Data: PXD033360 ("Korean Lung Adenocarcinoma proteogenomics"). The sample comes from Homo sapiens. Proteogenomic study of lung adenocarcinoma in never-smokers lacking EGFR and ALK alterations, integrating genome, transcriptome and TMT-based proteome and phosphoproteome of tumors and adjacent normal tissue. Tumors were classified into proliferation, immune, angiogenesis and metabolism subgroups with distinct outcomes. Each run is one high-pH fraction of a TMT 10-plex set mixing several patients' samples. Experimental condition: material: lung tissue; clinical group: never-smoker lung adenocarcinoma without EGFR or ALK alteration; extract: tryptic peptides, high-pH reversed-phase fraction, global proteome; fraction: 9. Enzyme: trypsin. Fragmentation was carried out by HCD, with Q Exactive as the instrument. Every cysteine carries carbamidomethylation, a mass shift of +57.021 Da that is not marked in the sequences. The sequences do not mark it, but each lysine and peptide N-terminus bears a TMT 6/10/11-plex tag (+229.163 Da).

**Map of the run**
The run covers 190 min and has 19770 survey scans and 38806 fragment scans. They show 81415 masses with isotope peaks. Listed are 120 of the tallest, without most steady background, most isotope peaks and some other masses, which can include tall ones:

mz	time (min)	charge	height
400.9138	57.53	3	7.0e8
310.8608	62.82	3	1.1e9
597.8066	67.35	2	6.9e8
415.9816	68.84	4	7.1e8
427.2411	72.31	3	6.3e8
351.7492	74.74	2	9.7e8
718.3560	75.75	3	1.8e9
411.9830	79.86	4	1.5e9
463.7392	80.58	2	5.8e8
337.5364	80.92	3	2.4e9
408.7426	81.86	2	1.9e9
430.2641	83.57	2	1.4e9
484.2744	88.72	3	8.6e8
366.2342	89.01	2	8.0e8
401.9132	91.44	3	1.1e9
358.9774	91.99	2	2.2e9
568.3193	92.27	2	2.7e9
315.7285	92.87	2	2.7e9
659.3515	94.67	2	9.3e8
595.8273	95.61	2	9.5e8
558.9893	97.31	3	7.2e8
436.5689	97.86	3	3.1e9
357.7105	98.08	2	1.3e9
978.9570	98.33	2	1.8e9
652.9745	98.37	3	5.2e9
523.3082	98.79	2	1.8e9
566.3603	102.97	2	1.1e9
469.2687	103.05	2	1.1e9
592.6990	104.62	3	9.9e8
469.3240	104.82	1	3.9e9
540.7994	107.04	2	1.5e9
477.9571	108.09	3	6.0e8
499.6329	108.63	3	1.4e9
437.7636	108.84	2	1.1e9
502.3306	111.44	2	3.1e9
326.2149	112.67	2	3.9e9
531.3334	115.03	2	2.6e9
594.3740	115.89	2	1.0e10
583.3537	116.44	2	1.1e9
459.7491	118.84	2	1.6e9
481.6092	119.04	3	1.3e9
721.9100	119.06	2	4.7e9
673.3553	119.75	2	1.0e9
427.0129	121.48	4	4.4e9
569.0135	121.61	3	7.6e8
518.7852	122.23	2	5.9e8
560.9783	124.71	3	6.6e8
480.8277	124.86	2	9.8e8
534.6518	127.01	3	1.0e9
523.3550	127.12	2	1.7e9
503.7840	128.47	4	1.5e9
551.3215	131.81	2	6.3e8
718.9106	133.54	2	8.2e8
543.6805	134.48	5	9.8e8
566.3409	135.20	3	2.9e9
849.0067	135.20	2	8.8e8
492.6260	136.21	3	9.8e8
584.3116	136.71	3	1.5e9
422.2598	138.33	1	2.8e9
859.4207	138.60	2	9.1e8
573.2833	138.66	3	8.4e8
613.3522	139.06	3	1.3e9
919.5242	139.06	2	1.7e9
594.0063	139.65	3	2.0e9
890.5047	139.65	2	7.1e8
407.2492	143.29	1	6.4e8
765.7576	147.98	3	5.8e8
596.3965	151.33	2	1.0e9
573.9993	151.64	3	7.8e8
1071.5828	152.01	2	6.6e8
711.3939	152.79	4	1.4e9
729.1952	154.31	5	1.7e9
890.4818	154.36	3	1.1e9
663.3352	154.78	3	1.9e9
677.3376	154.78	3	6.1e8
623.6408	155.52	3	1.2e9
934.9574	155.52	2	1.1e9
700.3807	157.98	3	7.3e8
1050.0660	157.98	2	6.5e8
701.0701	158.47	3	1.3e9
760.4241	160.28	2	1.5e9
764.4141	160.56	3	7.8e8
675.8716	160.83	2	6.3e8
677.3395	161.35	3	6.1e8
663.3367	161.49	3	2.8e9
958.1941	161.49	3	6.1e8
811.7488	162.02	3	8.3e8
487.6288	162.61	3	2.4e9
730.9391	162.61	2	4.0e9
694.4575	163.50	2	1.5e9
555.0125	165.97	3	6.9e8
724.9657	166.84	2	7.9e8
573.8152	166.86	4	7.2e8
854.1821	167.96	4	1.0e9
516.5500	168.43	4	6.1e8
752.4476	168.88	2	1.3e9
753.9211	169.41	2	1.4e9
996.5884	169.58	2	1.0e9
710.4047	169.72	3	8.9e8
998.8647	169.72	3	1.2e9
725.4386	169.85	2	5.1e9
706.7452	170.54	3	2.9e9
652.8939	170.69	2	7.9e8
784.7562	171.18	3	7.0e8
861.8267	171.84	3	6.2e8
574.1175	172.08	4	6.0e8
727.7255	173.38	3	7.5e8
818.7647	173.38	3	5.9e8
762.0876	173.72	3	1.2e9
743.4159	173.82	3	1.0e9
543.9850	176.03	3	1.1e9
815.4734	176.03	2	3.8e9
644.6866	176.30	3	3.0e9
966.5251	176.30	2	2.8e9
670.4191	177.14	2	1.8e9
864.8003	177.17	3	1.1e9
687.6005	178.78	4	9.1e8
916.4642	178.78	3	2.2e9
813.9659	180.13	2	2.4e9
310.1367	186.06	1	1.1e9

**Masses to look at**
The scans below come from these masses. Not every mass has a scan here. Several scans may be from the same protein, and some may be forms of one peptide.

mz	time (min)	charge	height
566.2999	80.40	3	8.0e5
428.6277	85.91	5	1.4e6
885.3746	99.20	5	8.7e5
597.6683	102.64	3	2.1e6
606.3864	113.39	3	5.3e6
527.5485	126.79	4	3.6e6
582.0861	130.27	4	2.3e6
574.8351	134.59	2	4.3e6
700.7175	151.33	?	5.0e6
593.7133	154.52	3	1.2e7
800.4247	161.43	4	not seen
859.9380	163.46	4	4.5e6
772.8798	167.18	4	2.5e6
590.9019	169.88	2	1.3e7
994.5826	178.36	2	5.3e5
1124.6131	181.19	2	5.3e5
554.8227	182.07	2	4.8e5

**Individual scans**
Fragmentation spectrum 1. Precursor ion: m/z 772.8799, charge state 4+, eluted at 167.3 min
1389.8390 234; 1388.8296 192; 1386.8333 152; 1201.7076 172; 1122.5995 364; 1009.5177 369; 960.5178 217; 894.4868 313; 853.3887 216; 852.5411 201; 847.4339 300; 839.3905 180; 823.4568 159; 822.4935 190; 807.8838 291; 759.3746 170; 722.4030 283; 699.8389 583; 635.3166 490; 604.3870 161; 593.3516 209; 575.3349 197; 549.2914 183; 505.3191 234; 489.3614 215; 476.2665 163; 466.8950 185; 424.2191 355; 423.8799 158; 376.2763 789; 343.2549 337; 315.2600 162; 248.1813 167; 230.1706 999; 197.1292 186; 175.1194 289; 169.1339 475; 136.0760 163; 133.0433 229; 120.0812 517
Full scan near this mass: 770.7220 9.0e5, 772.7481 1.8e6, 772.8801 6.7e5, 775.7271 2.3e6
Best match: M[+15.9949]QMFQLHGDEFCPVLDATFVMVAR as its M+1 isotope (55%) / MQM[+15.9949]FQLHGDEFCPVLDATFVMVAR as its M+1 isotope (35%)
Source protein: Acyl-coenzyme A thioesterase 9, mitochondrial (ACOT9, Q9Y305)
Fragment annotation (best match): 230.1706: whole tag; 120.0812: Imm-F; 1009.5177: y_9; 1122.5995: y_10; 894.4868: y_8; 847.4339: b_5-CH4SO; 175.1194: y_1; 722.4030: y_6; 133.0433: Imm-C(cam); 960.5178: b_6-CH4SO; 575.3349: y_5; 476.2665: y_4; 823.4568: y_7

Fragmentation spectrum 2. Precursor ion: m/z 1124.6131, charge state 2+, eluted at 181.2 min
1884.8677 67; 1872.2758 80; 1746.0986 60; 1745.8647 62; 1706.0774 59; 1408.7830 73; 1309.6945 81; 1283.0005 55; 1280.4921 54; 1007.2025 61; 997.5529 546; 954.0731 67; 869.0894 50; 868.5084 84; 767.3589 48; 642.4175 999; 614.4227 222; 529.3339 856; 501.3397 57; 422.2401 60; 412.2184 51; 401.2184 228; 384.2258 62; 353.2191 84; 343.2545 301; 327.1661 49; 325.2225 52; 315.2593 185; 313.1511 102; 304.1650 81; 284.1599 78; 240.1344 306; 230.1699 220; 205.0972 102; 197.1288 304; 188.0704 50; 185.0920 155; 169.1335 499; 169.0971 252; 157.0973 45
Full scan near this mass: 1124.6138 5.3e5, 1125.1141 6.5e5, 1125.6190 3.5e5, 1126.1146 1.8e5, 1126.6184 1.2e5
Best match: IWIPEEPSQVPAALSPVW (99%)
Source protein: Brefeldin A-inhibited guanine nucleotide-exchange protein 2 (ARFGEF2, Q9Y6D5)
Fragment annotation: 642.4175: b_3; 529.3339: b_2; 997.5529: b_6; 169.1335: int VP-CO; 240.1344: int PAA; 197.1288: int VP; 343.2545: b_1; 169.0971: int PA; 401.2184: y_3; 614.4227: a_3; 230.1699: whole tag; 315.2593: a_1; 185.0920: int PS; 205.0972: y_1; 313.1511: int PSQ; 353.2191: int PAAL; 868.5084: b_5; 1309.6945: b_9; 304.1650: y_2; 284.1599: int SPV; 501.3397: a_2; 412.2184: int PSQV; 157.0973: int PS-CO

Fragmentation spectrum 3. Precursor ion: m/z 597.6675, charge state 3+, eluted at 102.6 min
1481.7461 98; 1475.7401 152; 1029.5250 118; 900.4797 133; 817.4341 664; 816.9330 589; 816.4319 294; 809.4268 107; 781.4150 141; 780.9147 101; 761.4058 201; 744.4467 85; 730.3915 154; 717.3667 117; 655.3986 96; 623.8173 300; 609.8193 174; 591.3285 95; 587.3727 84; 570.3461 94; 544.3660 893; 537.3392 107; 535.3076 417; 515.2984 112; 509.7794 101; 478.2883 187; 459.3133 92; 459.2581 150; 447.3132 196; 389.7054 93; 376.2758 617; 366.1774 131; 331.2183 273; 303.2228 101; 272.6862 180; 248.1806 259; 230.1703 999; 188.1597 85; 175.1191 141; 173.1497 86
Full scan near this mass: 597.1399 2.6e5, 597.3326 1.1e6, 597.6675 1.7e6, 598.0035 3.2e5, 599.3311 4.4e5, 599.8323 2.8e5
Best match: TFGPEREAEPAK as its M+1 isotope (99%)
Source protein: Nischarin (NISCH, Q9Y2I1)
Fragment annotation: 230.1703: whole tag; 544.3660: y_3; 376.2758: y_1; 535.3076: b_3; 623.8173: b_9^2; 331.2183: b_1; 761.4058: b_5; 447.3132: y_2; 478.2883: b_2; 272.6862: y_3^2; 730.3915: y_11^2; 459.2581: b_6^2; 900.4797: b_6-NH3; 1029.5250: b_7-NH3; 515.2984: y_7^2; 303.2228: a_1; 655.3986: y_4-H2O; 591.3285: parent-H2O^3; 744.4467: y_5

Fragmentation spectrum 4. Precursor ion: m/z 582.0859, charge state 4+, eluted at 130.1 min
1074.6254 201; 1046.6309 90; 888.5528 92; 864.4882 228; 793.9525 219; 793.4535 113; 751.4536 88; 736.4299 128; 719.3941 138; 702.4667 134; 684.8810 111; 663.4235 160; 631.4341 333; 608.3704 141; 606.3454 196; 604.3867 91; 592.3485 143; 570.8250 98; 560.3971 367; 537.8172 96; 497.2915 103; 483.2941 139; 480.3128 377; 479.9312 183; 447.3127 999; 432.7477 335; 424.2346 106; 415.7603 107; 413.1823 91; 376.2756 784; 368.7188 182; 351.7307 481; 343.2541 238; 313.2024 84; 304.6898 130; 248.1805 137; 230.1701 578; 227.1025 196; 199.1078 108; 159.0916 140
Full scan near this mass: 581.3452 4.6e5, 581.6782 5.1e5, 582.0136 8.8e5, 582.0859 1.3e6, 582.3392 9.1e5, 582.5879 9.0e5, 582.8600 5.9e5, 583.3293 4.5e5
Best match: LHQQQPLHPEWAALAK (99%)
Source protein: Methylmalonyl-CoA mutase, mitochondrial (MMUT, P22033)
Fragment annotation: 447.3127: y_2; 376.2756: y_1; 230.1701: whole tag; 480.3128: b_2; 560.3971: y_3; 432.7477: b_5^2; 631.4341: y_4; 343.2541: b_1; 864.4882: b_5; 1074.6254: b_7; 227.1025: int PE; 606.3454: b_8^2; 479.9312: b_10^3; 368.7188: b_4^2; 608.3704: b_3; 159.0916: Imm-W; 719.3941: b_10^2; 702.4667: y_5; 304.6898: b_3^2; 736.4299: b_4; 199.1078: int PE-CO; 424.2346: b_5-NH3^2; 537.8172: b_7^2; 888.5528: y_6; 413.1823: int PEW; 1046.6309: a_7

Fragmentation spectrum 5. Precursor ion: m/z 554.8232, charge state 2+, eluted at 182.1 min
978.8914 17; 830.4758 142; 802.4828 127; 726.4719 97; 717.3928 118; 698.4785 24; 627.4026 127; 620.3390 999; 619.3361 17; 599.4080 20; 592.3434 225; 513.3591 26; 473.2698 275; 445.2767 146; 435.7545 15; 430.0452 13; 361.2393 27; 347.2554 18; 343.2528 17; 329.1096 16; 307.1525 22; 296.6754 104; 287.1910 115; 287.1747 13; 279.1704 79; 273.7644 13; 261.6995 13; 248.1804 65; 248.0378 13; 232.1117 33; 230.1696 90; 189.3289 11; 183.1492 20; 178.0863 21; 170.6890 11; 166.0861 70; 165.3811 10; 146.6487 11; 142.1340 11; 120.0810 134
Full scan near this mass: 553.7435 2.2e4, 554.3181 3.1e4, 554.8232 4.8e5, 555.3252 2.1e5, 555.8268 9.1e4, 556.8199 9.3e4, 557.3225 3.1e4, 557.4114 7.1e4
Best match: GWFPILF (99%)
Source protein: Brefeldin A-inhibited guanine nucleotide-exchange protein 2 (ARFGEF2, Q9Y6D5) (or a close relative)
Fragment annotation: 620.3390: b_3; 473.2698: b_2; 592.3434: a_3; 445.2767: a_2; 830.4758: b_5; 120.0810: Imm-F; 802.4828: a_5; 717.3928: b_4; 287.1910: b_1; 230.1696: whole tag; 279.1704: y_2; 166.0861: y_1

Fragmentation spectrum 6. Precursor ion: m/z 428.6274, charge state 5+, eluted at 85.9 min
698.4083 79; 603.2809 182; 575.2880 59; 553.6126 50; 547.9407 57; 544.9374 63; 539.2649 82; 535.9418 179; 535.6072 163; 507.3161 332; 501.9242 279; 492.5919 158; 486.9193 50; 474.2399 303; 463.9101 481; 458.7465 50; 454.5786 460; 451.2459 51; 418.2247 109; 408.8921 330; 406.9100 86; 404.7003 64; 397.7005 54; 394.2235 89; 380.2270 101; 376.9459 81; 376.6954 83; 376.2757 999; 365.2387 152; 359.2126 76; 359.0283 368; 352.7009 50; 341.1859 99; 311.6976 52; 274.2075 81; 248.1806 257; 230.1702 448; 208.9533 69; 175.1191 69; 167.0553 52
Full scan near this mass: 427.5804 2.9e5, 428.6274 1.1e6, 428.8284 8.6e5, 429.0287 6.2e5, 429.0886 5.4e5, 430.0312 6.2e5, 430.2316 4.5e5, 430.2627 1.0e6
Best match: no confident match

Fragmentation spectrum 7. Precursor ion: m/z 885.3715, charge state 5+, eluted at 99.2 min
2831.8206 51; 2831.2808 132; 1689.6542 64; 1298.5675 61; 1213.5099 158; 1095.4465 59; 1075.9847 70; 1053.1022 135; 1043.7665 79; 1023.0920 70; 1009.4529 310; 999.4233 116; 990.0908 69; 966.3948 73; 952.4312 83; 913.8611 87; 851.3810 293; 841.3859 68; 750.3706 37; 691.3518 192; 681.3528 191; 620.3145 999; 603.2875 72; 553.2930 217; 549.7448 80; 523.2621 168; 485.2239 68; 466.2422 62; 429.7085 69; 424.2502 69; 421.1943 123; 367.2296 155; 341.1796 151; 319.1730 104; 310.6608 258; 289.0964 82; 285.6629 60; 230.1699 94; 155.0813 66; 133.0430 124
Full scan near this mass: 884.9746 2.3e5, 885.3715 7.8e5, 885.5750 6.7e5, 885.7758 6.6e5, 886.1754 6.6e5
Best match: HGEQCQEDCGCVHGLCDN[+0.9840]RPGSGGVCQQGTCAPGFSGR as its M+1 isotope (55%) / HGEQCQEDCGCVHGLCDNRPGSGGVCQQ[+0.9840]GTCAPGFSGR as its M+1 isotope (20%) / HGEQCQEDCGCVHGLCDNRPGSGGVCQ[+0.9840]QGTCAPGFSGR as its M+1 isotope (10%) / something unlisted (15%)
Source protein: Stabilin-1 (STAB1, Q9NY15)
Fragment annotation (best match): 620.3145: y_6; 1009.4529: y_10; 851.3810: y_8; 310.6608: y_6^2; 553.2930: b_3; 691.3518: y_7; 681.3528: b_4; 523.2621: y_5; 1213.5099: b_8; 367.2296: b_1; 341.1796: b_4^2; 133.0430: Imm-C(cam); 421.1943: b_5^2; 319.1730: y_3; 230.1699: whole tag; 913.8611: b_13^2; 952.4312: y_9; 289.0964: int QC; 549.7448: b_7^2; 603.2875: y_6-NH3; 1075.9847: y_21^2; 424.2502: b_2; 841.3859: b_5; 485.2239: b_6^2; 155.0813: int PG; 1689.6542: b_12; 466.2422: y_4; 1298.5675: y_25^2

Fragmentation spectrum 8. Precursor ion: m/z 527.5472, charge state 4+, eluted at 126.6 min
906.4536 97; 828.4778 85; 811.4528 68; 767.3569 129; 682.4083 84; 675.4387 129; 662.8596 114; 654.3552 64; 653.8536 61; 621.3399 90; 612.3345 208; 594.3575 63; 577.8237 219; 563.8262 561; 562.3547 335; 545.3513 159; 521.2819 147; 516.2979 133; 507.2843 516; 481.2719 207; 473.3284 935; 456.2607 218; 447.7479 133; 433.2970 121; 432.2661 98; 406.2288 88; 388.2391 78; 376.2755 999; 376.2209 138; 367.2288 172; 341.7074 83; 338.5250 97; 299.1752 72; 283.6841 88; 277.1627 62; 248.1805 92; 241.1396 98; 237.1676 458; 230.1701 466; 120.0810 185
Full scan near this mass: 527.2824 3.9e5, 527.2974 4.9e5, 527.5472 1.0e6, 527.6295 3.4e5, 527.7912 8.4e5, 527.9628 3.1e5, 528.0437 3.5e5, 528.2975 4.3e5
Best match: TTIHEM[+15.9949]FLSTLDPK (90%)
Source protein: Acyl-coenzyme A thioesterase 9, mitochondrial (ACOT9, Q9Y305)
Fragment annotation: 376.2755: y_1; 473.3284: y_2; 230.1701: whole tag; 237.1676: y_2^2; 120.0810: Imm-F; 545.3513: b_3; 432.2661: b_2; 406.2288: b_5^2; 682.4083: b_4; 341.7074: b_4^2; 811.4528: b_5

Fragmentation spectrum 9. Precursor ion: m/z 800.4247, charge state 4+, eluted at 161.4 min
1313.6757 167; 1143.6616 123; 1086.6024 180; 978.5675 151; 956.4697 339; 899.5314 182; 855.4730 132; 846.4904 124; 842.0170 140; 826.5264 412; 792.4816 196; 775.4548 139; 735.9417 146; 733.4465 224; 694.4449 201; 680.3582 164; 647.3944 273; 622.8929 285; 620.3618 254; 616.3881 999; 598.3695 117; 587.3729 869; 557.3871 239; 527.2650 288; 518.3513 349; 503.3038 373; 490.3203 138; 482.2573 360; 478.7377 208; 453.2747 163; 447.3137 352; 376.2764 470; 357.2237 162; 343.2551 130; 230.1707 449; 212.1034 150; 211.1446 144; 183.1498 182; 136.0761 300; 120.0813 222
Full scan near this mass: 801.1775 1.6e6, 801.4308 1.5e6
Best match: HDPTFEPLFPSETTLNPSLAQEAAK (99%)
Source protein: Sushi domain-containing protein 2 (SUSD2, Q9UGT4)
Fragment annotation: 376.2764: y_1; 230.1707: whole tag; 482.2573: b_2; 447.3137: y_2; 518.3513: y_3; 956.4697: b_6; 527.2650: b_7^2; 647.3944: y_4; 120.0813: Imm-F; 478.7377: b_6^2; 1313.6757: b_9; 680.3582: b_4; 775.4548: y_5; 846.4904: y_6; 1143.6616: y_9

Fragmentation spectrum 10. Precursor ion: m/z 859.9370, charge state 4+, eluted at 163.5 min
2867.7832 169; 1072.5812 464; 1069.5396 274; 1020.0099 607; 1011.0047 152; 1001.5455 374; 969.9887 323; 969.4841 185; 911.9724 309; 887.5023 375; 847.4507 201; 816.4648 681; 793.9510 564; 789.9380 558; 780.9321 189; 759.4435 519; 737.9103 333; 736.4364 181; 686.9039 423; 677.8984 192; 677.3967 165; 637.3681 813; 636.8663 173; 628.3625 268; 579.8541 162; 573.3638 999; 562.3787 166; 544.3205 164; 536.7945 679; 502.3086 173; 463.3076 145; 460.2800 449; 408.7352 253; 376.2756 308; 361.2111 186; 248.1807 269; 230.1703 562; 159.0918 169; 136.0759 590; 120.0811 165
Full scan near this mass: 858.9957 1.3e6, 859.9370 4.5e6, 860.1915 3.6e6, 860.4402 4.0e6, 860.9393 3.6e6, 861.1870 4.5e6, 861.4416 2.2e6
Best match: MVIWGANAYVTDEDSM[+15.9949]IYEGIRDVSK (99%)
Source protein: Serine hydrolase BPHL (BPHL, Q86WA6)
Fragment annotation: 573.3638: b_3; 816.4648: b_5; 136.0759: Imm-Y; 230.1703: whole tag; 759.4435: b_4; 1072.5812: b_8; 460.2800: b_2; 887.5023: b_6; 1001.5455: b_7; 376.2756: y_1; 361.2111: b_1; 502.3086: y_7^2; 159.0918: Imm-W; 562.3787: y_3; 463.3076: y_2

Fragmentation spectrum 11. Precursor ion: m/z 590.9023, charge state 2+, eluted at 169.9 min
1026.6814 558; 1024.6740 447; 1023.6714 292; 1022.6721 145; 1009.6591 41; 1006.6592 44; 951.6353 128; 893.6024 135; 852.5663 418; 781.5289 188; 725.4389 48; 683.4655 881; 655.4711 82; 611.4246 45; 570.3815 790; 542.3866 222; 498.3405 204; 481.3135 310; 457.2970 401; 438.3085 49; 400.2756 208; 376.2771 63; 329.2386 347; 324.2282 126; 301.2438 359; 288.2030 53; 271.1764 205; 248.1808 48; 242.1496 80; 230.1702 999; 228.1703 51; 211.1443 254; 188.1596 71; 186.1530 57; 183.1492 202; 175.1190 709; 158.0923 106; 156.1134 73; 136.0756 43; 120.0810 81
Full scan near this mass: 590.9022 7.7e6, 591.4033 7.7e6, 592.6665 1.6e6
Best match: VAGLLPLLR (99%)
Source protein: Stabilin-1 (STAB1, Q9NY15)
Fragment annotation: 230.1702: whole tag; 683.4655: b_5; 570.3815: b_4; 175.1190: y_1; 852.5663: y_8; 457.2970: b_3; 301.2438: a_1; 329.2386: b_1; 481.3135: y_4-NH3; 211.1443: int LP; 542.3866: a_4; 400.2756: b_2; 271.1764: y_2-NH3; 498.3405: y_4; 183.1492: int LP-CO; 781.5289: y_7; 893.6024: b_7; 324.2282: int LLP; 158.0923: y_1-NH3; 655.4711: a_5; 242.1496: int AGL; 288.2030: y_2; 611.4246: y_5

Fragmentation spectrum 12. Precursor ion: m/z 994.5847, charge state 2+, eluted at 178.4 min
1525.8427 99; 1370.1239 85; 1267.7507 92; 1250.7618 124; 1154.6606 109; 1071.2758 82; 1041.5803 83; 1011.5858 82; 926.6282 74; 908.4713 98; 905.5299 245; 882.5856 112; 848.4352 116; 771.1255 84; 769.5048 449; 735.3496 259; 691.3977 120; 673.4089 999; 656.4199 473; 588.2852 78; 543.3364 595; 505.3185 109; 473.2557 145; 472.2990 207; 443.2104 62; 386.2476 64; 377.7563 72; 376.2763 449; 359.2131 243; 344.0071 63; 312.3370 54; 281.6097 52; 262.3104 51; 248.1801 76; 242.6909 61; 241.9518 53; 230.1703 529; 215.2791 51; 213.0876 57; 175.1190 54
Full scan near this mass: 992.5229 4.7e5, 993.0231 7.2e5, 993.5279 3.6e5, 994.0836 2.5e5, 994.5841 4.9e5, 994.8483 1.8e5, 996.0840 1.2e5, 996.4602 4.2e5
Best match: ELAILLGM[+15.9949]LDPAEK as its M+1 isotope (99%)
Source protein: Peroxiredoxin-6 (PRDX6, P30041)
Fragment annotation: 673.4089: y_4; 543.3364: b_3; 230.1703: whole tag; 656.4199: b_4; 769.5048: b_5; 376.2763: y_1; 359.2131: b_1; 472.2990: b_2; 1250.7618: b_10-CH4SO; 882.5856: b_6; 1154.6606: y_9-CH4SO; 505.3185: y_2; 1267.7507: y_10-CH4SO; 1041.5803: y_8-CH4SO; 213.0876: int DP

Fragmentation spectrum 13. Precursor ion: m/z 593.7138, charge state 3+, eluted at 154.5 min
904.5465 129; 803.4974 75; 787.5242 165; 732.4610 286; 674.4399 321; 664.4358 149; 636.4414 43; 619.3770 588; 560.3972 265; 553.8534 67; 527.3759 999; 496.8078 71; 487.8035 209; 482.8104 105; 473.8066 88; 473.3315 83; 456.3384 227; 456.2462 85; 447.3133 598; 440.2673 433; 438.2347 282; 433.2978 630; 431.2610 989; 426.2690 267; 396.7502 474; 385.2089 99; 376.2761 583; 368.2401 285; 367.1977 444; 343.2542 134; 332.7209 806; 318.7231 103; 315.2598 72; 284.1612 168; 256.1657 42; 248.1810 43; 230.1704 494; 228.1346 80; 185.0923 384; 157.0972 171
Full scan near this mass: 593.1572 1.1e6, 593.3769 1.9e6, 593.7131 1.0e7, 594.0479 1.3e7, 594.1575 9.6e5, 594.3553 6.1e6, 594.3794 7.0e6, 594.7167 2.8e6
Best match: LIAHAGSLLNLAK (99%)
Source protein: Nucleolar protein 58 (NOP58, Q9Y2X3)
Fragment annotation: 527.3759: b_3; 431.2610: b_7-H2O^2; 332.7209: b_4^2; 447.3133: y_2; 376.2761: y_1; 230.1704: whole tag; 396.7502: b_6^2; 440.2673: b_7^2; 674.4399: y_4; 368.2401: b_5^2; 560.3972: y_3; 456.3384: b_2; 487.8035: b_8-H2O^2; 787.5242: y_5; 664.4358: b_4; 343.2542: b_1; 228.1346: int LN; 315.2598: a_1; 496.8078: b_8^2; 636.4414: a_4

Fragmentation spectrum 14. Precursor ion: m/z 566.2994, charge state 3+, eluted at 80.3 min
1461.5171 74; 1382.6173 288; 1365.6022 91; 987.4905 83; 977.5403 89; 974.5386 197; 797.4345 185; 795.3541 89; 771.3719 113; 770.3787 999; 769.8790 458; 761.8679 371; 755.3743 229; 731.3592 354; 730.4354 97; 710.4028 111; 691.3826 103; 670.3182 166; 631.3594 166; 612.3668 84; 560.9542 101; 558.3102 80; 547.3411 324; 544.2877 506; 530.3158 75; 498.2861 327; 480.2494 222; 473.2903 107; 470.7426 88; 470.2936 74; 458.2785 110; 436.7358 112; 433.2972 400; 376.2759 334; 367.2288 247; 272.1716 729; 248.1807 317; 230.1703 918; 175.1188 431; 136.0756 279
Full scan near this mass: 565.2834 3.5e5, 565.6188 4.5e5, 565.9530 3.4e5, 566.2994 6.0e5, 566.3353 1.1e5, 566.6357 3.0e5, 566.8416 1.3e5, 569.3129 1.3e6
Best match: Q[+0.9840]RPCQSYNGK (95%)
Source protein: Tetraspanin-8 (TSPAN8, P19075)
Fragment annotation: 230.1703: whole tag; 433.2972: y_2; 376.2759: y_1; 498.2861: b_2-NH3; 547.3411: y_3; 136.0756: Imm-Y; 755.3743: b_4-NH3; 797.4345: y_5; 710.4028: y_4; 612.3668: b_3; 987.4905: b_6; 530.3158: y_3-NH3

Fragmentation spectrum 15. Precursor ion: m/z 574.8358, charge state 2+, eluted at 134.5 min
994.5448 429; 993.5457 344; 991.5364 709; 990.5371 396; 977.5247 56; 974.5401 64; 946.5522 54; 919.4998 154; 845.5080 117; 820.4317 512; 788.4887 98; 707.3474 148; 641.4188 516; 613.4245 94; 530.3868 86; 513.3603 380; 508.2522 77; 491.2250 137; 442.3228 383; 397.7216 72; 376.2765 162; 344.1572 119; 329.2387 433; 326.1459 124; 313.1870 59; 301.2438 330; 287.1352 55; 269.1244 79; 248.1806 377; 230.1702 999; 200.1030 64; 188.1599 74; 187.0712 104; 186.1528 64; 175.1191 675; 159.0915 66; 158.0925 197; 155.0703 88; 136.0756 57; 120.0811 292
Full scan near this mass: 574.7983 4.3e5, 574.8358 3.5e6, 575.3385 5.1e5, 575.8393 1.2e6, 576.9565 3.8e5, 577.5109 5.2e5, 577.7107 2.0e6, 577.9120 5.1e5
Best match: VLAQFGER (99%)
Source protein: Nischarin (NISCH, Q9Y2I1)
Fragment annotation: 230.1702: whole tag; 175.1191: y_1; 641.4188: b_4; 820.4317: y_7; 329.2387: b_1; 442.3228: b_2; 513.3603: b_3; 301.2438: a_1; 120.0811: Imm-F; 158.0925: y_1-NH3; 707.3474: y_6; 491.2250: y_4-NH3; 344.1572: y_3-NH3; 845.5080: b_6; 187.0712: int GE; 788.4887: b_5; 613.4245: a_4; 508.2522: y_4; 200.1030: int AQ; 313.1870: int LAQ; 287.1352: y_2-NH3

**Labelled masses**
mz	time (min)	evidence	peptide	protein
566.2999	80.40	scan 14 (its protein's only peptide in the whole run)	Q[+0.9840]RPCQSYNGK	TSPAN8 (rests on one peptide)
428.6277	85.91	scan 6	unlabelled	-
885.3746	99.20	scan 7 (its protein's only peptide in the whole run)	HGEQCQEDCGCVHGLCDN[+0.9840]RPGSGGVCQQGTCAPGFSGR as its M+1 isotope (uncertain)	STAB1 (rests on one peptide)
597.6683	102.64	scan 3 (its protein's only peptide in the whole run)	TFGPEREAEPAK as its M+1 isotope	NISCH (rests on one peptide)
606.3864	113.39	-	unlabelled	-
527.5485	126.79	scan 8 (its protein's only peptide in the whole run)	TTIHEM[+15.9949]FLSTLDPK	ACOT9 (rests on one peptide)
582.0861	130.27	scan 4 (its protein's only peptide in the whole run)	LHQQQPLHPEWAALAK	MMUT (rests on one peptide)
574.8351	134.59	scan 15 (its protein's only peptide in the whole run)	VLAQFGER	NISCH (rests on one peptide)
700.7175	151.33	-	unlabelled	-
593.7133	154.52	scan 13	LIAHAGSLLNLAK	NOP58
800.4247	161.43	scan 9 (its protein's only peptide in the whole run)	HDPTFEPLFPSETTLNPSLAQEAAK	SUSD2 (rests on one peptide)
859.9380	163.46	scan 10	MVIWGANAYVTDEDSM[+15.9949]IYEGIRDVSK	BPHL
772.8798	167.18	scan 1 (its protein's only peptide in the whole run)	M[+15.9949]QMFQLHGDEFCPVLDATFVMVAR as its M+1 isotope (site uncertain)	ACOT9 (rests on one peptide)
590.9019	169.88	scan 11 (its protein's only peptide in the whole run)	VAGLLPLLR	STAB1 (rests on one peptide)
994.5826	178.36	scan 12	ELAILLGM[+15.9949]LDPAEK as its M+1 isotope	PRDX6
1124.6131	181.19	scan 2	IWIPEEPSQVPAALSPVW	ARFGEF2
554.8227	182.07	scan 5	GWFPILF	ARFGEF2 (or a close relative)

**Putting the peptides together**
- Scans 1 and 8: 2 peptides of Acyl-coenzyme A thioesterase 9, mitochondrial (ACOT9, Q9Y305). These scans cover residues 183-206 and 259-272 of its 439 residues.
- Scans 2 and 5: 2 peptides of Brefeldin A-inhibited guanine nucleotide-exchange protein 2 (ARFGEF2, Q9Y6D5). These scans cover residues 1328-1334 and 1768-1785 of its 1785 residues. 1 of the peptides could also come from a close relative.
- Scans 3 and 15: 2 peptides of Nischarin (NISCH, Q9Y2I1). These scans cover residues 6-17 and 424-431 of its 1504 residues.
- Scans 7 and 11: 2 peptides of Stabilin-1 (STAB1, Q9NY15). These scans cover residues 776-813 and 1746-1754 of its 2570 residues.